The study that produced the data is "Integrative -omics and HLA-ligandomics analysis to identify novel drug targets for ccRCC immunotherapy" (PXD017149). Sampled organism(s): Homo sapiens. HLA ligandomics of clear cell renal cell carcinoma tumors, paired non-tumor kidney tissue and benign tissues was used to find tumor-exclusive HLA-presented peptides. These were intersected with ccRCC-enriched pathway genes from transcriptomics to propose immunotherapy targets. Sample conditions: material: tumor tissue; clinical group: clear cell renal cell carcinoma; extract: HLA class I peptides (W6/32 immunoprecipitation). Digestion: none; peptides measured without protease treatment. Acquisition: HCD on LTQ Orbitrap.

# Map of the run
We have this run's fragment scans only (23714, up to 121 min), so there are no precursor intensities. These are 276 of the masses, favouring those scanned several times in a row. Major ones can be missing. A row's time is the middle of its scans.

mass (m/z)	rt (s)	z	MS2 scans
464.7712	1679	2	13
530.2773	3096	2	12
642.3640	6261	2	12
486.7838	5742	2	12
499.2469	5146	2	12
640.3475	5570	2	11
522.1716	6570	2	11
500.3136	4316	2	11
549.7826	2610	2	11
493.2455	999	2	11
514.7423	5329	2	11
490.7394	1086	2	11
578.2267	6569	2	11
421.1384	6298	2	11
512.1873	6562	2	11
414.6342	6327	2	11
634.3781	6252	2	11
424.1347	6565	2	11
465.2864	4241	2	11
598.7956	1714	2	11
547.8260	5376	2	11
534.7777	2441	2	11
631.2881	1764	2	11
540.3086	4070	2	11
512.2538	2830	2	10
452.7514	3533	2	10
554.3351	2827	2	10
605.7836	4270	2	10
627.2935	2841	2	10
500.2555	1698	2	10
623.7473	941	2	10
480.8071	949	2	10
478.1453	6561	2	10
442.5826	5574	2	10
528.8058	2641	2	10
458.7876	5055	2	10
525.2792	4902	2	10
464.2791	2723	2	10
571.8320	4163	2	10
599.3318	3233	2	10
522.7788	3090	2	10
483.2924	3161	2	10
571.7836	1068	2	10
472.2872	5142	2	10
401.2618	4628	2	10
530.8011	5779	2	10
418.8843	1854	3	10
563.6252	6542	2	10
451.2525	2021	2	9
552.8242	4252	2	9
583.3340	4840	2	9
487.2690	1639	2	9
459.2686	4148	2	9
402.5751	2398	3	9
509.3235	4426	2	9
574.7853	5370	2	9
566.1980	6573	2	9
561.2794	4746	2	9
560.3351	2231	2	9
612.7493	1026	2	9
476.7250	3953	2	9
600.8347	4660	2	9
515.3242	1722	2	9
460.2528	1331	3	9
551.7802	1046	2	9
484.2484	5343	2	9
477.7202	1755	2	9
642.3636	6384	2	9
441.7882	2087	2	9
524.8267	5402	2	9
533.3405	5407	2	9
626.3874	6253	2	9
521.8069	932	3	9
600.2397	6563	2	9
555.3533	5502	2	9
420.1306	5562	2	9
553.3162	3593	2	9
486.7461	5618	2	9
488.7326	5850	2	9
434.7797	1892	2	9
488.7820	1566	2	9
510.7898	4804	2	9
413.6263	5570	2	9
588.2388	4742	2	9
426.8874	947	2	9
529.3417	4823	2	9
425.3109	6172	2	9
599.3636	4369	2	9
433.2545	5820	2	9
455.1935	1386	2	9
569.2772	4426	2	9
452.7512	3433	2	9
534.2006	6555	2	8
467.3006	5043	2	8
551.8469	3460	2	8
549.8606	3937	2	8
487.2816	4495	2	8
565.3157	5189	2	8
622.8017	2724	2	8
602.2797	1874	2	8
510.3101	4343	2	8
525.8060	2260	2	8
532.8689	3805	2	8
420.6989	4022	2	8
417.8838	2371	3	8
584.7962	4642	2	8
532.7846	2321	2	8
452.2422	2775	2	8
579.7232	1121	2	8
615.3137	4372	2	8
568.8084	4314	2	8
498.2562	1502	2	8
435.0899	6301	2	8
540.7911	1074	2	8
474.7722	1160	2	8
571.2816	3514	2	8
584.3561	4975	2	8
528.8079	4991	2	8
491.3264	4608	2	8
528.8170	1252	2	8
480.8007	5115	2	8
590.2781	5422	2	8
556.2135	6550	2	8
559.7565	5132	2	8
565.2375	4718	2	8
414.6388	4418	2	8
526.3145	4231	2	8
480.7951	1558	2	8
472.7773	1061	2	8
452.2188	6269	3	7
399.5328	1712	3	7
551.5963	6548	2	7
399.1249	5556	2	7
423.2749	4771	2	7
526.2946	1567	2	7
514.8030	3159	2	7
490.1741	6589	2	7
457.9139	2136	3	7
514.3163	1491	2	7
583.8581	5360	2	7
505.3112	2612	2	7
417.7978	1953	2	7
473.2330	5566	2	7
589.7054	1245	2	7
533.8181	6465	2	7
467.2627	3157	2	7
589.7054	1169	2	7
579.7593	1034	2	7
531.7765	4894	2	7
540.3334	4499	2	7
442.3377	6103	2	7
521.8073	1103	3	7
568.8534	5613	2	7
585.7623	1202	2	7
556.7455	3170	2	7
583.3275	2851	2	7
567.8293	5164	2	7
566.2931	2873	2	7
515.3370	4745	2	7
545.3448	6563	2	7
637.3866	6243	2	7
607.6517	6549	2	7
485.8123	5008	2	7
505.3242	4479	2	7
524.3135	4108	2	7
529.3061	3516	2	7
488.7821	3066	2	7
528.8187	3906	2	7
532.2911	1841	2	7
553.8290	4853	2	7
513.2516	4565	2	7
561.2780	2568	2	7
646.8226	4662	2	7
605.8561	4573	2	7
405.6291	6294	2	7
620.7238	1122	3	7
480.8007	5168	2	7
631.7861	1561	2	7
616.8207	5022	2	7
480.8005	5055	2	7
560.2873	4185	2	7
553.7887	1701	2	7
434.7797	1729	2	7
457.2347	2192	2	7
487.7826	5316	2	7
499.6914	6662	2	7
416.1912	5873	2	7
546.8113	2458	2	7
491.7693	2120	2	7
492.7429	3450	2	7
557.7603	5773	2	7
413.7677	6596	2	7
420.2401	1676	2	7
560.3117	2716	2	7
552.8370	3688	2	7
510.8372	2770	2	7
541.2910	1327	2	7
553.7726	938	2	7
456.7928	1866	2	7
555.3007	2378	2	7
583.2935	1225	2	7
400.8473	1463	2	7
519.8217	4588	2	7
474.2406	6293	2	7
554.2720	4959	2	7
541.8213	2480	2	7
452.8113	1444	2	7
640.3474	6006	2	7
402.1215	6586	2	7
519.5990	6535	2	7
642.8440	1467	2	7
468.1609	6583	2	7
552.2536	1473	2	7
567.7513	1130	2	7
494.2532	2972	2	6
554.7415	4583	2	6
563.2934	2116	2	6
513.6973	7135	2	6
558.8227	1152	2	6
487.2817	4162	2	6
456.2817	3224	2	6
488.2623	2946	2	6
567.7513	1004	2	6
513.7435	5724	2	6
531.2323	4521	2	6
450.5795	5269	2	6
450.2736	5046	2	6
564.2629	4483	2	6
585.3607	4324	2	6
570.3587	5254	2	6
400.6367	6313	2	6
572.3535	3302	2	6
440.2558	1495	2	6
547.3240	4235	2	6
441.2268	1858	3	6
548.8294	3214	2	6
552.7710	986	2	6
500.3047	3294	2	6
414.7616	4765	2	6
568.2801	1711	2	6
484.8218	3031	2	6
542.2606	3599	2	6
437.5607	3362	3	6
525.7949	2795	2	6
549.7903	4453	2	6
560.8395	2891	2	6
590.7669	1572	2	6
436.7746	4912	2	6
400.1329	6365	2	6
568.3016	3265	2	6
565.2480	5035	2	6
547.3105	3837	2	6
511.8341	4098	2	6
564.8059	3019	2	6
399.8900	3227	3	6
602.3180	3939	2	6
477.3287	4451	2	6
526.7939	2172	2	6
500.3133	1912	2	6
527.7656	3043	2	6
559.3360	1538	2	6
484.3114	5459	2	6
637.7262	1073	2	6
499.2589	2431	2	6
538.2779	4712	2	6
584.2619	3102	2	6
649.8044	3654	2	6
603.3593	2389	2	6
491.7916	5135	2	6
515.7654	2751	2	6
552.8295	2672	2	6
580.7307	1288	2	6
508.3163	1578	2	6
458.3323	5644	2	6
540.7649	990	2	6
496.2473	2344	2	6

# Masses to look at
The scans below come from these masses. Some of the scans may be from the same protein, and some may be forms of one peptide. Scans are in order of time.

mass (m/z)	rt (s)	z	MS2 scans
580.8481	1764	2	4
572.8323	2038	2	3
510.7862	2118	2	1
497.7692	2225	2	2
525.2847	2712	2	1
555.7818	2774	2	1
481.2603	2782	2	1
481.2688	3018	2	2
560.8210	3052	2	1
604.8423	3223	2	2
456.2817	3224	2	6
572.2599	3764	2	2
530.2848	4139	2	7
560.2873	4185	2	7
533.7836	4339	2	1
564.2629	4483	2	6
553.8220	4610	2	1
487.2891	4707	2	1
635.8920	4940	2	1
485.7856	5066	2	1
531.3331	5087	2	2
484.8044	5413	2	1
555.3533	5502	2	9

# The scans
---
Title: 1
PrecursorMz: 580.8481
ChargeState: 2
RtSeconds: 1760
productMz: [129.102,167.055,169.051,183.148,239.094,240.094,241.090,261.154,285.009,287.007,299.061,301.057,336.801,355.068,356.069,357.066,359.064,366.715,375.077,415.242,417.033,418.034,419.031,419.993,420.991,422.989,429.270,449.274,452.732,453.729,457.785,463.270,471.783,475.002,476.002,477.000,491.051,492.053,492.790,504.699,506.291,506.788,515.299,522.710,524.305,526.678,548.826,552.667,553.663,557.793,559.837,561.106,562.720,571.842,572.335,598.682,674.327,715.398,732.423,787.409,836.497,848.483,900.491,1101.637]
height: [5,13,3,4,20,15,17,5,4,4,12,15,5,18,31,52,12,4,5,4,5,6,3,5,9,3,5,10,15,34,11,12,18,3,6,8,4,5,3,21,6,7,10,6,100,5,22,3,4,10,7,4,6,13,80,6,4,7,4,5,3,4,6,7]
Assignment: RRKQYPISL
Posterior probability: 0.99
Matched peaks:
y4	429.270
y7 +KQY	848.483
b5	732.423
b5(2+)	366.715
b6(2+) +P	415.242
b7(2+) +I	471.783
b8(2+) +S	515.299
b5-17	715.398
b7-17(2+)	463.270
b8-18(2+)	506.291
b8-17(2+)	506.788
parent-18(2+)	571.842
parent-17(2+)	572.335

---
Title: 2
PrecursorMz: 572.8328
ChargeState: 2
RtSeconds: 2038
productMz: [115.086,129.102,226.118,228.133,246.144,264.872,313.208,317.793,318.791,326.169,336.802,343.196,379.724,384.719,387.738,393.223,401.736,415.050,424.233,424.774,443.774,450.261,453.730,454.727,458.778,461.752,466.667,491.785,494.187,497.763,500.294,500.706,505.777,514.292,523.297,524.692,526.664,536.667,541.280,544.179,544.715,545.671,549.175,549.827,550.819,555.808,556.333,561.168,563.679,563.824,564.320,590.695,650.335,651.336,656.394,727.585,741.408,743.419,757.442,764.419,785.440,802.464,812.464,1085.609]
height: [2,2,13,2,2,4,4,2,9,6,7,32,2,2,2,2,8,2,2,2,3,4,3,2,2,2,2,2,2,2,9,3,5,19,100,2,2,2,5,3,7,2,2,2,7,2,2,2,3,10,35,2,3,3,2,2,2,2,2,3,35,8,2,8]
Assignment: RRFLTQPQV
Posterior probability: 0.99
Matched peaks:
y2 +QV	246.144
y3 +P	343.196
b2 +RR	313.208
b6	802.464
b6(2+)	401.736
b7(2+) +P	450.261
b8(2+) +Q	514.292
y2-18	228.133
y3-17	326.169
b4-17	556.333
b5-18	656.394
b6-17	785.440
b6-17(2+)	393.223
b8-17(2+)	505.777
parent-18(2+)	563.824
parent-17(2+)	564.320
int QP	226.118

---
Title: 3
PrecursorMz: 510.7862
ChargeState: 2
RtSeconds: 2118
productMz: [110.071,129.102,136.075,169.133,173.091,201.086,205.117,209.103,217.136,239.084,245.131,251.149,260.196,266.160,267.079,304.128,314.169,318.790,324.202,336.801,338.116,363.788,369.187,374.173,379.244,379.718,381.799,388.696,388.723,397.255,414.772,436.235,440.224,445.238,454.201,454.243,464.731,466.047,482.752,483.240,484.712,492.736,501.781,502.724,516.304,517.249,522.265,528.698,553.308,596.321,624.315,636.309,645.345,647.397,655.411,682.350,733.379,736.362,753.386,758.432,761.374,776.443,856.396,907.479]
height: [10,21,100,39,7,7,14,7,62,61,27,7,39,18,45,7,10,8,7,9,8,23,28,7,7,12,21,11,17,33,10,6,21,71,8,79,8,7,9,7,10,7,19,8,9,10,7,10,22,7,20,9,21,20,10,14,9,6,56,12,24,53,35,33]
Assignment: LMEHIHKL
Posterior probability: 0.99
Matched peaks:
y2 +KL	260.196
y3 +H	397.255
y5 +HI	647.397
y5(2+)	324.202
y6 +E	776.443
y6(2+)	388.723
y7 +M	907.479
y7(2+)	454.243
b2 +LM	245.131
b3 +E	374.173
b5 +HI	624.315
b6 +H	761.374
b7(2+) +K	445.238
y3-18	379.244
y6-18	758.432
y6-18(2+)	379.718
b7-18(2+)	436.235
a2	217.136
a5	596.321
a6	733.379
parent-18(2+)	501.781
int HI	251.149
int HK	266.160
int HIHK	516.304
int EHIH	517.249
Imm-H	110.071

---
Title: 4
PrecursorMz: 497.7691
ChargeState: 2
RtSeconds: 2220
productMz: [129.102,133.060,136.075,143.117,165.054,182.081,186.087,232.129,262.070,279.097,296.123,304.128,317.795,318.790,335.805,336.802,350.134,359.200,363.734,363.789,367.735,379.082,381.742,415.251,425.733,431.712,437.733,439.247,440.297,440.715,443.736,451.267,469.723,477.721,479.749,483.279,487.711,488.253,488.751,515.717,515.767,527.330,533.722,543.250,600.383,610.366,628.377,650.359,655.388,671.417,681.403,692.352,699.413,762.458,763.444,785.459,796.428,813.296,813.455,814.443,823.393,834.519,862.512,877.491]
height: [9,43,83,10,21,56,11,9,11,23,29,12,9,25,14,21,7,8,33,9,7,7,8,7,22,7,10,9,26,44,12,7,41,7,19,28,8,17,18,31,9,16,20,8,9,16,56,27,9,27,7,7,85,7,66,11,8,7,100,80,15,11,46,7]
Assignment: GRLLSTANY
Posterior probability: 0.99
Matched peaks:
y1 +Y	182.081
y2 +N	296.123
b4	440.297
b5 +S	527.330
b6 +T	628.377
b7 +A	699.413
b8 +N	813.455
y2-17	279.097
y3-17	350.134
b6-18	610.366
b7-18	681.403
b8-17	796.428
a6	600.383
a7	671.417
a8	785.459
int LLST	415.251
Imm-Y	136.075

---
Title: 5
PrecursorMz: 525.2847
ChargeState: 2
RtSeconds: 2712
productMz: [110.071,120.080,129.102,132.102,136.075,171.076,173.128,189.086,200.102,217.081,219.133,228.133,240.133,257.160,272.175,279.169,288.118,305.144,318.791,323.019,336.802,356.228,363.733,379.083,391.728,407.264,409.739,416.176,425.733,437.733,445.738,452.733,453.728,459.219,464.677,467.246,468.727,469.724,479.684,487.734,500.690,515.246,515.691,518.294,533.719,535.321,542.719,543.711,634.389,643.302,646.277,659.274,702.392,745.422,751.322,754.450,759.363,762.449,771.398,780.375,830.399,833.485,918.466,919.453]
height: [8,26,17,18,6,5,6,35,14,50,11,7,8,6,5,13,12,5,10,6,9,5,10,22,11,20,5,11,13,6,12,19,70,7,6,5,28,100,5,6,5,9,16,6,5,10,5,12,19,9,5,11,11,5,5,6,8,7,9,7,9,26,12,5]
Assignment: SEAQVQKFL
Posterior probability: 0.99
Matched peaks:
y1 +L	132.102
y2 +F	279.169
y3 +K	407.264
y4 +Q	535.321
y5 +V	634.389
y6 +Q	762.449
y7 +A	833.485
b2 +SE	217.081
b3 +A	288.118
b4 +Q	416.176
b5 +V	515.246
b6 +Q	643.302
b7 +K	771.398
b8 +F	918.466
y4-17	518.294
y6-17	745.422
a2	189.086
int VQK	356.228
Imm-F	120.080

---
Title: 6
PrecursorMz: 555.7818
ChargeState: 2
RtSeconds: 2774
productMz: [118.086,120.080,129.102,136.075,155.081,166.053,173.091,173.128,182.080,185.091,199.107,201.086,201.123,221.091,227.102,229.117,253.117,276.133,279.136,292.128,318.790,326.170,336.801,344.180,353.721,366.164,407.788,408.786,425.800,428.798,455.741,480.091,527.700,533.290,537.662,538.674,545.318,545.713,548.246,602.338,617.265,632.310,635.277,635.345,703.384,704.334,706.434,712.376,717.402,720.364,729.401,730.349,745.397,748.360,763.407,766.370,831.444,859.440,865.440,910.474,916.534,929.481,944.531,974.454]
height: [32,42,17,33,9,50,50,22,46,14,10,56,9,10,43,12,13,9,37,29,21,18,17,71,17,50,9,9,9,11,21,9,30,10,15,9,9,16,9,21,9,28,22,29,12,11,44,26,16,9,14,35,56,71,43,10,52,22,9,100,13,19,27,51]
Assignment: AEFQRLPSY
Posterior probability: 0.99
Matched peaks:
y1 +Y	182.080
y3 +PS	366.164
y5 +RL	635.345
y6 +Q	763.407
y7 +F	910.474
y7(2+)	455.741
b2 +AE	201.086
b5 +FQR	632.310
b6 +L	745.397
b8 +PS	929.481
a2	173.091
a6	717.402
int FQRL	545.318
Imm-F	120.080
Imm-Y	136.075

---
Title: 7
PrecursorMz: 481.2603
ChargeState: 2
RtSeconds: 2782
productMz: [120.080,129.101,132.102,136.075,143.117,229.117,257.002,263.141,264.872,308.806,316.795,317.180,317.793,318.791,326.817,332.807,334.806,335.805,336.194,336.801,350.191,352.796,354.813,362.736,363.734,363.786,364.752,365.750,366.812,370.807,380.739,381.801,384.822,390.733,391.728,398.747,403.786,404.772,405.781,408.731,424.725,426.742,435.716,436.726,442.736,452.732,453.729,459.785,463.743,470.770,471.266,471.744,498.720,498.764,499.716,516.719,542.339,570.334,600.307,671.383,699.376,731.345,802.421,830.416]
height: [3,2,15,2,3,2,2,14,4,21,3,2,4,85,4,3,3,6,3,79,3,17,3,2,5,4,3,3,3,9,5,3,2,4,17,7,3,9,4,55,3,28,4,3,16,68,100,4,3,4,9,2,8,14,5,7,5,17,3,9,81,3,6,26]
Assignment: GRSAVVEML
Posterior probability: 0.99
Matched peaks:
y1 +L	132.102
y2 +M	263.141
b5	471.266
b6 +V	570.334
b7 +E	699.376
b7(2+)	350.191
b8 +M	830.416
a6	542.339
a7	671.383
a8	802.421

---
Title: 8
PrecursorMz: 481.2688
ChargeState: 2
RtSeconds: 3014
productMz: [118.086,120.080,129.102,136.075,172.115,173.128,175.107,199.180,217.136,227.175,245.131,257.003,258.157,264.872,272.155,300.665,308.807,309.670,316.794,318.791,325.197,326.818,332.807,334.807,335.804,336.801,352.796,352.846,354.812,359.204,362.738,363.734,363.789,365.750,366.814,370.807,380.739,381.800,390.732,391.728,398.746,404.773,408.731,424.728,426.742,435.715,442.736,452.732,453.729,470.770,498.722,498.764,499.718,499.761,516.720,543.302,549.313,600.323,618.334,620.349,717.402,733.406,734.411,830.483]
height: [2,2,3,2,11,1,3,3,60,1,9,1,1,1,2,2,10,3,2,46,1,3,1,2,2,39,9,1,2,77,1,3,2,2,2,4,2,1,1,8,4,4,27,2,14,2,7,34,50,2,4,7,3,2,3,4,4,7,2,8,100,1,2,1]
Assignment: MIPARFAGV
Posterior probability: 0.98
Matched peaks:
y1 +V	118.086
y2 +G	175.107
y5 +RFA	549.313
y6 +A	620.349
y7 +P	717.402
y7(2+)	359.204
y8 +I	830.483
b2 +MI	245.131
a2	217.136
int PAR	325.197
int PARFA	543.302
int PARFAG	600.323
Imm-F	120.080

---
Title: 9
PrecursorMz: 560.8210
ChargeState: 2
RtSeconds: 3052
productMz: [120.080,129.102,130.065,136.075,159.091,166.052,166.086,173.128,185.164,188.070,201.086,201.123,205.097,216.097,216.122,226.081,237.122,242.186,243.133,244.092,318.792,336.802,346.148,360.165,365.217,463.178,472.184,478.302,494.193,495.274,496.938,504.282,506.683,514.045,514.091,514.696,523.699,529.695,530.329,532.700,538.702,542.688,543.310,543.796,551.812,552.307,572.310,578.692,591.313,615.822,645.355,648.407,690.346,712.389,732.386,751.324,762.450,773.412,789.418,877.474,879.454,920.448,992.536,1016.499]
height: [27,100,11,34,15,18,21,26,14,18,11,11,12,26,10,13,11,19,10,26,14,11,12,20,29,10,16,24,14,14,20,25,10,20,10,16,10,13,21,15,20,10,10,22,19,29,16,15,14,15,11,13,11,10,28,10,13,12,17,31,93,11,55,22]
Assignment: KLFSDLREI
Posterior probability: 0.99
Matched peaks:
y4	530.329
y5 +D	645.355
y6 +S	732.386
y7 +F	879.454
y8 +L	992.536
b2 +KL	242.186
b5 +FSD	591.313
b8(2+) +LRE	495.274
y2-18	243.133
parent-18(2+)	551.812
parent-17(2+)	552.307
Imm-F	120.080
Likely interfering peptide: NEDNGIIKAF, charge 2, m/z 560.79; its peaks: y1 166.086, y2 237.122, b2 244.092, y3 365.217, y4 478.302, y6 648.407, y7 762.450, y8 877.474

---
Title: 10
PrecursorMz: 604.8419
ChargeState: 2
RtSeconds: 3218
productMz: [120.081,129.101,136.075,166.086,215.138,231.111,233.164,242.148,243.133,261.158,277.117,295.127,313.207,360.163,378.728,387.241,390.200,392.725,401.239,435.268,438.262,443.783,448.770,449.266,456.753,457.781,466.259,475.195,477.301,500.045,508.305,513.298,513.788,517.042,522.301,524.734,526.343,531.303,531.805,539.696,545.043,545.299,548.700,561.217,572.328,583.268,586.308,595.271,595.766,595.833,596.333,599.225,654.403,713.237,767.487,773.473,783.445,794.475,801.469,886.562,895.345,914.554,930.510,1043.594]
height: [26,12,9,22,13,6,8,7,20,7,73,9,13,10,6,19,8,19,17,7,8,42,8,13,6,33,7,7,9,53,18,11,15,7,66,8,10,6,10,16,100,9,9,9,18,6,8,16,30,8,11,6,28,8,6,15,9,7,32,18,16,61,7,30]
Assignment: KRLQQFLEF
Posterior probability: 0.99
Matched peaks:
y1 +F	166.086
y2 +E	295.127
b4	526.343
b5 +Q	654.403
b6 +F	801.469
b6(2+)	401.239
b7 +L	914.554
b7(2+)	457.781
b8 +E	1043.594
b8(2+)	522.301
y2-18	277.117
y3-18	390.200
b6-17(2+)	392.725
b7-17(2+)	449.266
b8-18(2+)	513.298
b8-17(2+)	513.788
a6	773.473
a7	886.562
parent-18(2+)	595.833
parent-17(2+)	596.333
int LE-28	215.138
int FL-28	233.164
int LQ	242.148
int LE	243.133
int FL	261.158
Imm-F	120.081

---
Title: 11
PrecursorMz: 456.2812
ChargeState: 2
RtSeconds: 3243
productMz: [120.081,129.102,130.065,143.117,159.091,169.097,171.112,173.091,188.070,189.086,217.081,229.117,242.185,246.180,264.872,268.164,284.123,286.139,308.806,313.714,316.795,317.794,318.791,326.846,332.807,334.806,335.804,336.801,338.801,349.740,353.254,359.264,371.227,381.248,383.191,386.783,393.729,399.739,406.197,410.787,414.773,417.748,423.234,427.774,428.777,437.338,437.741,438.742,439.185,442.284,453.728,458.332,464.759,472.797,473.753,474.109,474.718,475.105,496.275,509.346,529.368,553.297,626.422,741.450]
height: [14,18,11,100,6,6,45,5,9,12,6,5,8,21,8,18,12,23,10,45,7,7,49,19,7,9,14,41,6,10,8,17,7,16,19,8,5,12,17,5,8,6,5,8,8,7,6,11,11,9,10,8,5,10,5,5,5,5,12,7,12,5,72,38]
Assignment: GLDPAVIKV
Posterior probability: 0.99
Matched peaks:
y2 +KV	246.180
y3 +I	359.264
y4 +V	458.332
y5 +A	529.368
y6 +P	626.422
y6(2+)	313.714
y7 +D	741.450
y7(2+)	371.227
y8(2+) +L	427.774
b2 +GL	171.112
b3 +D	286.139
b4 +P	383.191
b6 +AV	553.297
a2	143.117
int PA	169.097
int LD	229.117
int IK	242.185
int PAV	268.164
int DPA	284.123
int PAVI	381.248
int PAVIK	509.346

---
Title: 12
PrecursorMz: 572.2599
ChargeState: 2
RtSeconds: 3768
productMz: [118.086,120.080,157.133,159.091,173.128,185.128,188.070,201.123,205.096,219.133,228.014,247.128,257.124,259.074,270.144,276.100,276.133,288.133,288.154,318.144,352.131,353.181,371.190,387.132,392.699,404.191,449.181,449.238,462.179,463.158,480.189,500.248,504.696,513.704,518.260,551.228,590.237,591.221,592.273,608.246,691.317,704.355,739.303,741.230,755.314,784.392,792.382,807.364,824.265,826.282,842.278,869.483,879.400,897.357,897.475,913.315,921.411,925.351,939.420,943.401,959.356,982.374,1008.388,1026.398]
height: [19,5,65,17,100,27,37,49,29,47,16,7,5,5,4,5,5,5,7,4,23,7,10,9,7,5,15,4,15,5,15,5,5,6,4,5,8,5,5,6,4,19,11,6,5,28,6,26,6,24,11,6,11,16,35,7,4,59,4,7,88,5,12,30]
Assignment: SLSTFQQM(ox)W
Posterior probability: 0.99
Matched peaks:
y1 +W	205.096
y2 +M(ox)	352.131
y3 +Q	480.189
y4 +Q	608.246
y5 +F	755.314
y7 +ST	943.401
b2 +SL	201.123
b3 +S	288.154
b7	792.382
b8 +M(ox)	939.420
y2-64	288.133
y3-18	462.179
y3-17	463.158
y4-18	590.237
y4-17	591.221
y5-64	691.317
y7-64	879.400
b3-18	270.144
b4-18	371.190
b5-18	518.260
b8-18	921.411
a2	173.128
int FQQ	404.191
int LSTF	449.238
int FQQM(ox)	551.228
Imm-F	120.080
Imm-W	159.091

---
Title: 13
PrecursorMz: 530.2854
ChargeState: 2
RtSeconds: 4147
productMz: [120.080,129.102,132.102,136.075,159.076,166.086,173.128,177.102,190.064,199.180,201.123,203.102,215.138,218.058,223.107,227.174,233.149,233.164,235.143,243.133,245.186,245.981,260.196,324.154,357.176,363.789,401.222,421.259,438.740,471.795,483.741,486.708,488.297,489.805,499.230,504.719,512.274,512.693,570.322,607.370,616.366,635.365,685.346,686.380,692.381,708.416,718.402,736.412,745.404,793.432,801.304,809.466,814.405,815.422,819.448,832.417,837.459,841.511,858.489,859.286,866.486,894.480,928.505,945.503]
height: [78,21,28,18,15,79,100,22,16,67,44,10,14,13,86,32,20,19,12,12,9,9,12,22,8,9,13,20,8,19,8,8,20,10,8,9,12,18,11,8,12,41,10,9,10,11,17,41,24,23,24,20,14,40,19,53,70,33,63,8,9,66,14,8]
Assignment: ARFLFTTGF
Posterior probability: 0.99
Matched peaks:
y1 +F	166.086
y2 +G	223.107
y3 +T	324.154
y7	832.417
b4	488.297
b5 +F	635.365
b6 +T	736.412
b7 +T	837.459
b8 +G	894.480
y7-18	814.405
b6-18	718.402
b7-18	819.448
b8-18(2+)	438.740
a5	607.370
a6	708.416
a7	809.466
a8	866.486
Imm-F	120.080

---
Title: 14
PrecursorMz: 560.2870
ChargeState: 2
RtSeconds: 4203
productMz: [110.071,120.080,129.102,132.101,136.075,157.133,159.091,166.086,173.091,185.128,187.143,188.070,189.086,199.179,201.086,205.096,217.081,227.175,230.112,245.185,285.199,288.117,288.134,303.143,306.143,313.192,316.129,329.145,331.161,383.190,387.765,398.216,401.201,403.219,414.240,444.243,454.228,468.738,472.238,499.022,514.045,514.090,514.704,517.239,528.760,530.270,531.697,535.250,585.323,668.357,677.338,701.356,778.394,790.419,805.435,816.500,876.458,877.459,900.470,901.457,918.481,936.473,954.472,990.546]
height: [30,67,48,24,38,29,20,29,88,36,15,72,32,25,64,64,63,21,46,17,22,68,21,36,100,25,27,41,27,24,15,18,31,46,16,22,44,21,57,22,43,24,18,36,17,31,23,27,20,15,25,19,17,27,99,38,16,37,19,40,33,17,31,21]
Assignment: SEALALTQTW
Posterior probability: 0.99
Matched peaks:
y1 +W	205.096
y2 +T	306.143
y4 +TQ	535.250
b2 +SE	217.081
b3 +A	288.117
b4 +L	401.201
b5 +A	472.238
b6 +L	585.323
y2-18	288.134
y4-18	517.239
y6-18	701.356
b4-18	383.190
b5-18	454.228
b7-18	668.357
a2	189.086
a5	444.243
int TQT	331.161
Imm-W	159.091

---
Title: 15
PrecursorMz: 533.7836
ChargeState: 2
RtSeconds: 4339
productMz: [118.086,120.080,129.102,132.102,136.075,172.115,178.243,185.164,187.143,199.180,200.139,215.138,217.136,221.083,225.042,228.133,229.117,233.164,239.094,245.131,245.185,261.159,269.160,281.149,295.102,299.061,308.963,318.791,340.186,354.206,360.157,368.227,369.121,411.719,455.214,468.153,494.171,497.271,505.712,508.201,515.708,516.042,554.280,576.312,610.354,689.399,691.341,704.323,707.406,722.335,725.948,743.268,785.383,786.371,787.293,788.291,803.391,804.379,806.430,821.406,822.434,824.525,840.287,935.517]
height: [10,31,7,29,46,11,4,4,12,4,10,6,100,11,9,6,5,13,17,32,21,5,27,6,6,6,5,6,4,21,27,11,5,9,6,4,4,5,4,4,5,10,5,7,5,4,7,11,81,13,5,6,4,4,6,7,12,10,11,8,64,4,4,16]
Assignment: MLDPLEVHL
Posterior probability: 0.99
Matched peaks:
y1 +L	132.102
y2 +H	269.160
y3 +V	368.227
y4 +E	497.271
y5 +L	610.354
y6 +P	707.406
y6(2+)	354.206
y7 +D	822.434
y7(2+)	411.719
y8 +L	935.517
b2 +ML	245.131
b3 +D	360.157
y6-18	689.399
a2	217.136
int LD	229.117
int PLE	340.186
int DPLE	455.214
int PLEVH	576.312

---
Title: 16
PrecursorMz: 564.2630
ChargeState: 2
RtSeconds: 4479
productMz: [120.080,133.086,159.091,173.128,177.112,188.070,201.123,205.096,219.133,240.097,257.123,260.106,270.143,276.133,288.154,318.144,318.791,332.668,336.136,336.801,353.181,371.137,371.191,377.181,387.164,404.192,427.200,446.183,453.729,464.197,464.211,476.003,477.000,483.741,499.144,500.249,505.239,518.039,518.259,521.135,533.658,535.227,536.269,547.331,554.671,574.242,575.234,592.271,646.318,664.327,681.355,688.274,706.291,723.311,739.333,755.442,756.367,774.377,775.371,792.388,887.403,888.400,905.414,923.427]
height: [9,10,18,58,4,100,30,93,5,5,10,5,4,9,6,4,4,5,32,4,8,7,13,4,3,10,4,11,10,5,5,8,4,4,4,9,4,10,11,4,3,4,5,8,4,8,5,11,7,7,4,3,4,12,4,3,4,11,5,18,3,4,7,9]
Compared with scan 12, the neutral mass is about 15.99 Da lighter. The peaks in common include that scan's b2, b3, b7 and y1. Shifted by that mass: that scan's b8 to 923.427, y2 to 336.136, y3 to 464.197.
Assignment: SLSTFQQMW
Posterior probability: 0.99
Matched peaks:
y1 +W	205.096
y2 +M	336.136
y3 +Q	464.197
b2 +SL	201.123
b3 +S	288.154
b5 +TF	536.269
b6 +Q	664.327
b7 +Q	792.388
b8 +M	923.427
y3-18	446.183
y4-18	574.242
b3-18	270.143
b4-18	371.191
b5-18	518.259
b6-18	646.318
b7-18	774.377
b8-18	905.414
a2	173.128
int QQ	257.123
int QM	260.106
int FQ	276.133
int TFQ	377.181
int FQQ	404.192
int STFQ	464.211
int TFQQ	505.239
Imm-F	120.080
Imm-W	159.091

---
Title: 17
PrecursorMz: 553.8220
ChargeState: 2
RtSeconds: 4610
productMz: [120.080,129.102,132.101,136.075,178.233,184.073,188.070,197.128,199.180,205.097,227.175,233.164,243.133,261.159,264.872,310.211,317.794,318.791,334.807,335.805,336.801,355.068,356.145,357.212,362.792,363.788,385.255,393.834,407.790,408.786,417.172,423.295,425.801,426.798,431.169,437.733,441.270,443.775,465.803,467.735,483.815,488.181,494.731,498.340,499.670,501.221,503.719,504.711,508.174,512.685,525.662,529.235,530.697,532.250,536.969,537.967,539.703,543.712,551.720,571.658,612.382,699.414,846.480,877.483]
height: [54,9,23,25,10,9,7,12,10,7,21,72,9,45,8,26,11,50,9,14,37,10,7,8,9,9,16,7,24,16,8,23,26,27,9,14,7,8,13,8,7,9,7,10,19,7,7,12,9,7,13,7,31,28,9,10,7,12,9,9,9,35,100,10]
Assignment: FLFSNLPRL
Posterior probability: 0.98
Matched peaks:
y1 +L	132.101
y3 +PR	385.255
y4 +L	498.340
y5 +N	612.382
y6 +S	699.414
y7 +F	846.480
b2 +FL	261.159
a2	233.164
Imm-F	120.080

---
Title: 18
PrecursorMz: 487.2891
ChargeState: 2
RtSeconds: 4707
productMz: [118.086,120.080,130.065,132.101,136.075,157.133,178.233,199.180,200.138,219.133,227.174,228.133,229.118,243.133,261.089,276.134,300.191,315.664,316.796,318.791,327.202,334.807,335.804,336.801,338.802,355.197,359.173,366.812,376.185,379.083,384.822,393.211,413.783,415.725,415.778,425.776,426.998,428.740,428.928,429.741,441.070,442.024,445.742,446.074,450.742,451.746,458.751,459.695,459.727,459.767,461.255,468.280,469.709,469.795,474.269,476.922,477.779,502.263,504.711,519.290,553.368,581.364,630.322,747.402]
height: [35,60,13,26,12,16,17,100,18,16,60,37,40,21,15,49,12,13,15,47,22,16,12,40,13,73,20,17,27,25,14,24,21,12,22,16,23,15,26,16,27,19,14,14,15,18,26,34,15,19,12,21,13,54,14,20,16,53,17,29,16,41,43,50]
Assignment: LLPTGVFQV
Posterior probability: 0.90
Matched peaks:
y1 +V	118.086
y3 +FQ	393.211
y7	747.402
b2 +LL	227.174
b6	581.364
y2-18	228.133
y2-17	229.118
y3-17	376.185
y4-18	474.269
a2	199.180
a6	553.368
int PTGV	355.197
int PTGVF	502.263
int PTGVFQ	630.322
Imm-F	120.080

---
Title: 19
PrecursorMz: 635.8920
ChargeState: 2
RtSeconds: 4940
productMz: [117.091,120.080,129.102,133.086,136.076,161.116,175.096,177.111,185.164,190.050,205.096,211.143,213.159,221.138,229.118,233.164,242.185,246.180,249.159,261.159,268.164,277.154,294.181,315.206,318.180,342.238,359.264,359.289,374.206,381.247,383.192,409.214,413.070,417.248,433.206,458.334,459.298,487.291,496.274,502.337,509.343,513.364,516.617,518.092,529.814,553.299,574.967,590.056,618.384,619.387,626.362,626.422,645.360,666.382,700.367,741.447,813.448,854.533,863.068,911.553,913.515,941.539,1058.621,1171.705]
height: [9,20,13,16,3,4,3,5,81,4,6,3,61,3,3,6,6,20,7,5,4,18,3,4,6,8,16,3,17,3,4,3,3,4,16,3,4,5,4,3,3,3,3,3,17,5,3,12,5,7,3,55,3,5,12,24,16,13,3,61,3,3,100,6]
Compared with scan 11, the neutral mass is about 359.22 Da heavier. Shared peaks include scan 11's y2, y3, y4, y6 and y7. Moved by the same mass: that scan's b3 to 645.360 (b6 here).
Assignment: VLFGLDPAVIKV
Posterior probability: 0.99
Matched peaks:
y2 +KV	246.180
y3 +I	359.264
y4 +V	458.334
y6 +PA	626.422
y7 +D	741.447
y8 +L	854.533
y9 +G	911.553
y10 +F	1058.621
y10(2+)	529.814
y11 +L	1171.705
b2 +VL	213.159
b4 +FG	417.248
b6 +LD	645.360
b8 +PA	813.448
y3-17	342.238
a2	185.164
int FG	205.096
int LD	229.118
int LF-28	233.164
int IK	242.185
int LF	261.159
int PAV	268.164
int LFG	318.180
int PAVI	381.247
int GLDP	383.192
int FGLD	433.206
int PAVIK	509.343
Imm-F	120.080

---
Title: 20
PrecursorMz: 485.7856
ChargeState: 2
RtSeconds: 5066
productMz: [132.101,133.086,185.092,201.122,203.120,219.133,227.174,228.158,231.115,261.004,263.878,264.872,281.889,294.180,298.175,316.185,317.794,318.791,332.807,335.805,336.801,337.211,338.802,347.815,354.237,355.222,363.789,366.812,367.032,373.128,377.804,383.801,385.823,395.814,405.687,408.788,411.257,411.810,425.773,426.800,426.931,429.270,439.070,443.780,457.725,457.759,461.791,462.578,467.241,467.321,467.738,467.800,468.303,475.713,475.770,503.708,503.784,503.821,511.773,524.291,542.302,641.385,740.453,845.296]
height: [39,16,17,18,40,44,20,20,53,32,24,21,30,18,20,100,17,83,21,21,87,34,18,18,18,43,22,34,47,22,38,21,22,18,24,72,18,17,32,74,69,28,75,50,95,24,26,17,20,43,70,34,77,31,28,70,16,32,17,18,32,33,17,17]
Assignment: VMIPTLPSI
Posterior probability: 0.98
Matched peaks:
y1 +I	132.101
y2 +S	219.133
y3 +P	316.185
y4 +L	429.270
y7 +IPT	740.453
b2 +VM	231.115
b5 +IPT	542.302
y2-18	201.122
y3-18	298.175
y4-18	411.257
b5-18	524.291
a2	203.120

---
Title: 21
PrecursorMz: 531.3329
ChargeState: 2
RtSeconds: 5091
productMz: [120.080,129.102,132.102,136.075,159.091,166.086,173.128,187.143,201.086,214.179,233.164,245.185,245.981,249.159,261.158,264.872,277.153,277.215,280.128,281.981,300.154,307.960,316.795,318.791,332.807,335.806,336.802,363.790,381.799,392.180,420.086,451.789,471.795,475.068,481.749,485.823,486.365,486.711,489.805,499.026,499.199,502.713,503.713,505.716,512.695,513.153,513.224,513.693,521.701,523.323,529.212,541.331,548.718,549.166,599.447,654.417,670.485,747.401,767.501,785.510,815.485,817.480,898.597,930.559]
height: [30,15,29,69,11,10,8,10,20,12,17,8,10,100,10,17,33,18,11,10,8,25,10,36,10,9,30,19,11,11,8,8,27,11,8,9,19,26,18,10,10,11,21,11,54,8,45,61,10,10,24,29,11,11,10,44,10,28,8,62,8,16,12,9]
Assignment: YLDAIKLLL
Posterior probability: 0.99
Matched peaks:
y1 +L	132.102
y2 +L	245.185
y4 +KL	486.365
y5 +I	599.447
y6 +A	670.485
y7 +D	785.510
y8 +L	898.597
b2 +YL	277.153
b3 +D	392.180
b7	817.480
b8 +L	930.559
y7-18	767.501
a2	249.159
int LDA	300.154
Imm-Y	136.075

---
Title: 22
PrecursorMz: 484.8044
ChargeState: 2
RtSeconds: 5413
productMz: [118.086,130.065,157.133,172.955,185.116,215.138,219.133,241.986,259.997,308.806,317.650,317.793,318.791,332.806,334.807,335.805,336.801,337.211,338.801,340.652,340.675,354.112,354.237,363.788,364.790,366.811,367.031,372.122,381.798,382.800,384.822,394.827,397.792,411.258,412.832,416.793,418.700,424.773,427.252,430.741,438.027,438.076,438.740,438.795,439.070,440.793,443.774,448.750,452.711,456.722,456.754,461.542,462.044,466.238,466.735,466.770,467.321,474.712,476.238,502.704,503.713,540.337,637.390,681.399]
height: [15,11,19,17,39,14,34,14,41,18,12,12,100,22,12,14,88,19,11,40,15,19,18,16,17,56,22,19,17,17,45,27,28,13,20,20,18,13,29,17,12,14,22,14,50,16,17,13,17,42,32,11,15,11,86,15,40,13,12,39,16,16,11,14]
Assignment: ALLEIPLTV
Posterior probability: 0.70
Alternative assignments: DLVVLPLSI, 0.20
More than one peptide fits the precursor and some of the fragments.
Matched peaks, assuming the first:
y1 +V	118.086
y2 +T	219.133
b4	427.252
b5 +I	540.337
b6 +P	637.390
y4-18	411.258
a2	157.133

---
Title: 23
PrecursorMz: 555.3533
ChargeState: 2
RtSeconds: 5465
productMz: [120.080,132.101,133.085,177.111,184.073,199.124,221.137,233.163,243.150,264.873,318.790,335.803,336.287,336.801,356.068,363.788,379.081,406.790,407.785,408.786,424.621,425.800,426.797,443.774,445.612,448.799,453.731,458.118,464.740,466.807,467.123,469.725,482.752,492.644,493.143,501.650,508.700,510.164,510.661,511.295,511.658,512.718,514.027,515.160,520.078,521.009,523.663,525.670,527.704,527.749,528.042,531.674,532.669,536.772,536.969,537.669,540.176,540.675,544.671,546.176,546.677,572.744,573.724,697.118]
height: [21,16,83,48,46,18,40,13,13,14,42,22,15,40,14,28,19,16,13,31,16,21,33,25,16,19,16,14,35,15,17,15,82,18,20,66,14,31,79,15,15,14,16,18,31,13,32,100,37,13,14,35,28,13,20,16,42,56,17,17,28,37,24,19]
Assignment: not identified

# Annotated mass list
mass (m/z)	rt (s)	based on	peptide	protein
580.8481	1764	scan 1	RRKQYPISL	DDX3X (or a close relative)
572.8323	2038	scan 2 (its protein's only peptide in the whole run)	RRFLTQPQV	SYNGR2 (rests on one peptide)
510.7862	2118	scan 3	LMEHIHKL	RPL19
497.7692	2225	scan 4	GRLLSTANY	PLOD2
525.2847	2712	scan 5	SEAQVQKFL	PRRC2C
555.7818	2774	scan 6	AEFQRLPSY	PTPRC
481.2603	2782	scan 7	GRSAVVEML	ILK
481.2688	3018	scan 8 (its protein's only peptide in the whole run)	MIPARFAGV	VWF (rests on one peptide)
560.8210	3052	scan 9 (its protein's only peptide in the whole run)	KLFSDLREI	TAOK2 (rests on one peptide)
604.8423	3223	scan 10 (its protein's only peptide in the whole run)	KRLQQFLEF	NDC1 (rests on one peptide)
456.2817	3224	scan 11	GLDPAVIKV	HSPA12A
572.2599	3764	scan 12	SLSTFQQM(ox)W	ACTG1 (or a close relative)
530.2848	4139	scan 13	ARFLFTTGF	USP9X (or a close relative)
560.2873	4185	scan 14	SEALALTQTW	HLA-E
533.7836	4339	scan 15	MLDPLEVHL	PRPF8
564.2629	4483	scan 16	SLSTFQQMW	ACTG1 (or a close relative)
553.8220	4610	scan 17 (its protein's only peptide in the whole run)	FLFSNLPRL	HEPH (rests on one peptide)
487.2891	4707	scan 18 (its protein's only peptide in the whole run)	LLPTGVFQV	PHF11 (rests on one peptide)
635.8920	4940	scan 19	VLFGLDPAVIKV	HSPA12A
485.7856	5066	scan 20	VMIPTLPSI	ATR
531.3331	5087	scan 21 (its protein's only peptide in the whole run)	YLDAIKLLL	INVS (rests on one peptide)
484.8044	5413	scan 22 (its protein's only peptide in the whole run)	ALLEIPLTV (uncertain)	A2M, if the peptide is right (rests on one peptide)
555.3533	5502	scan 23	unknown	-

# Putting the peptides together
- Scans 11 and 19: 2 peptides of Heat shock 70 kDa protein 12A (HSPA12A, O43301). These scans cover residues 519-530 of its 675 residues.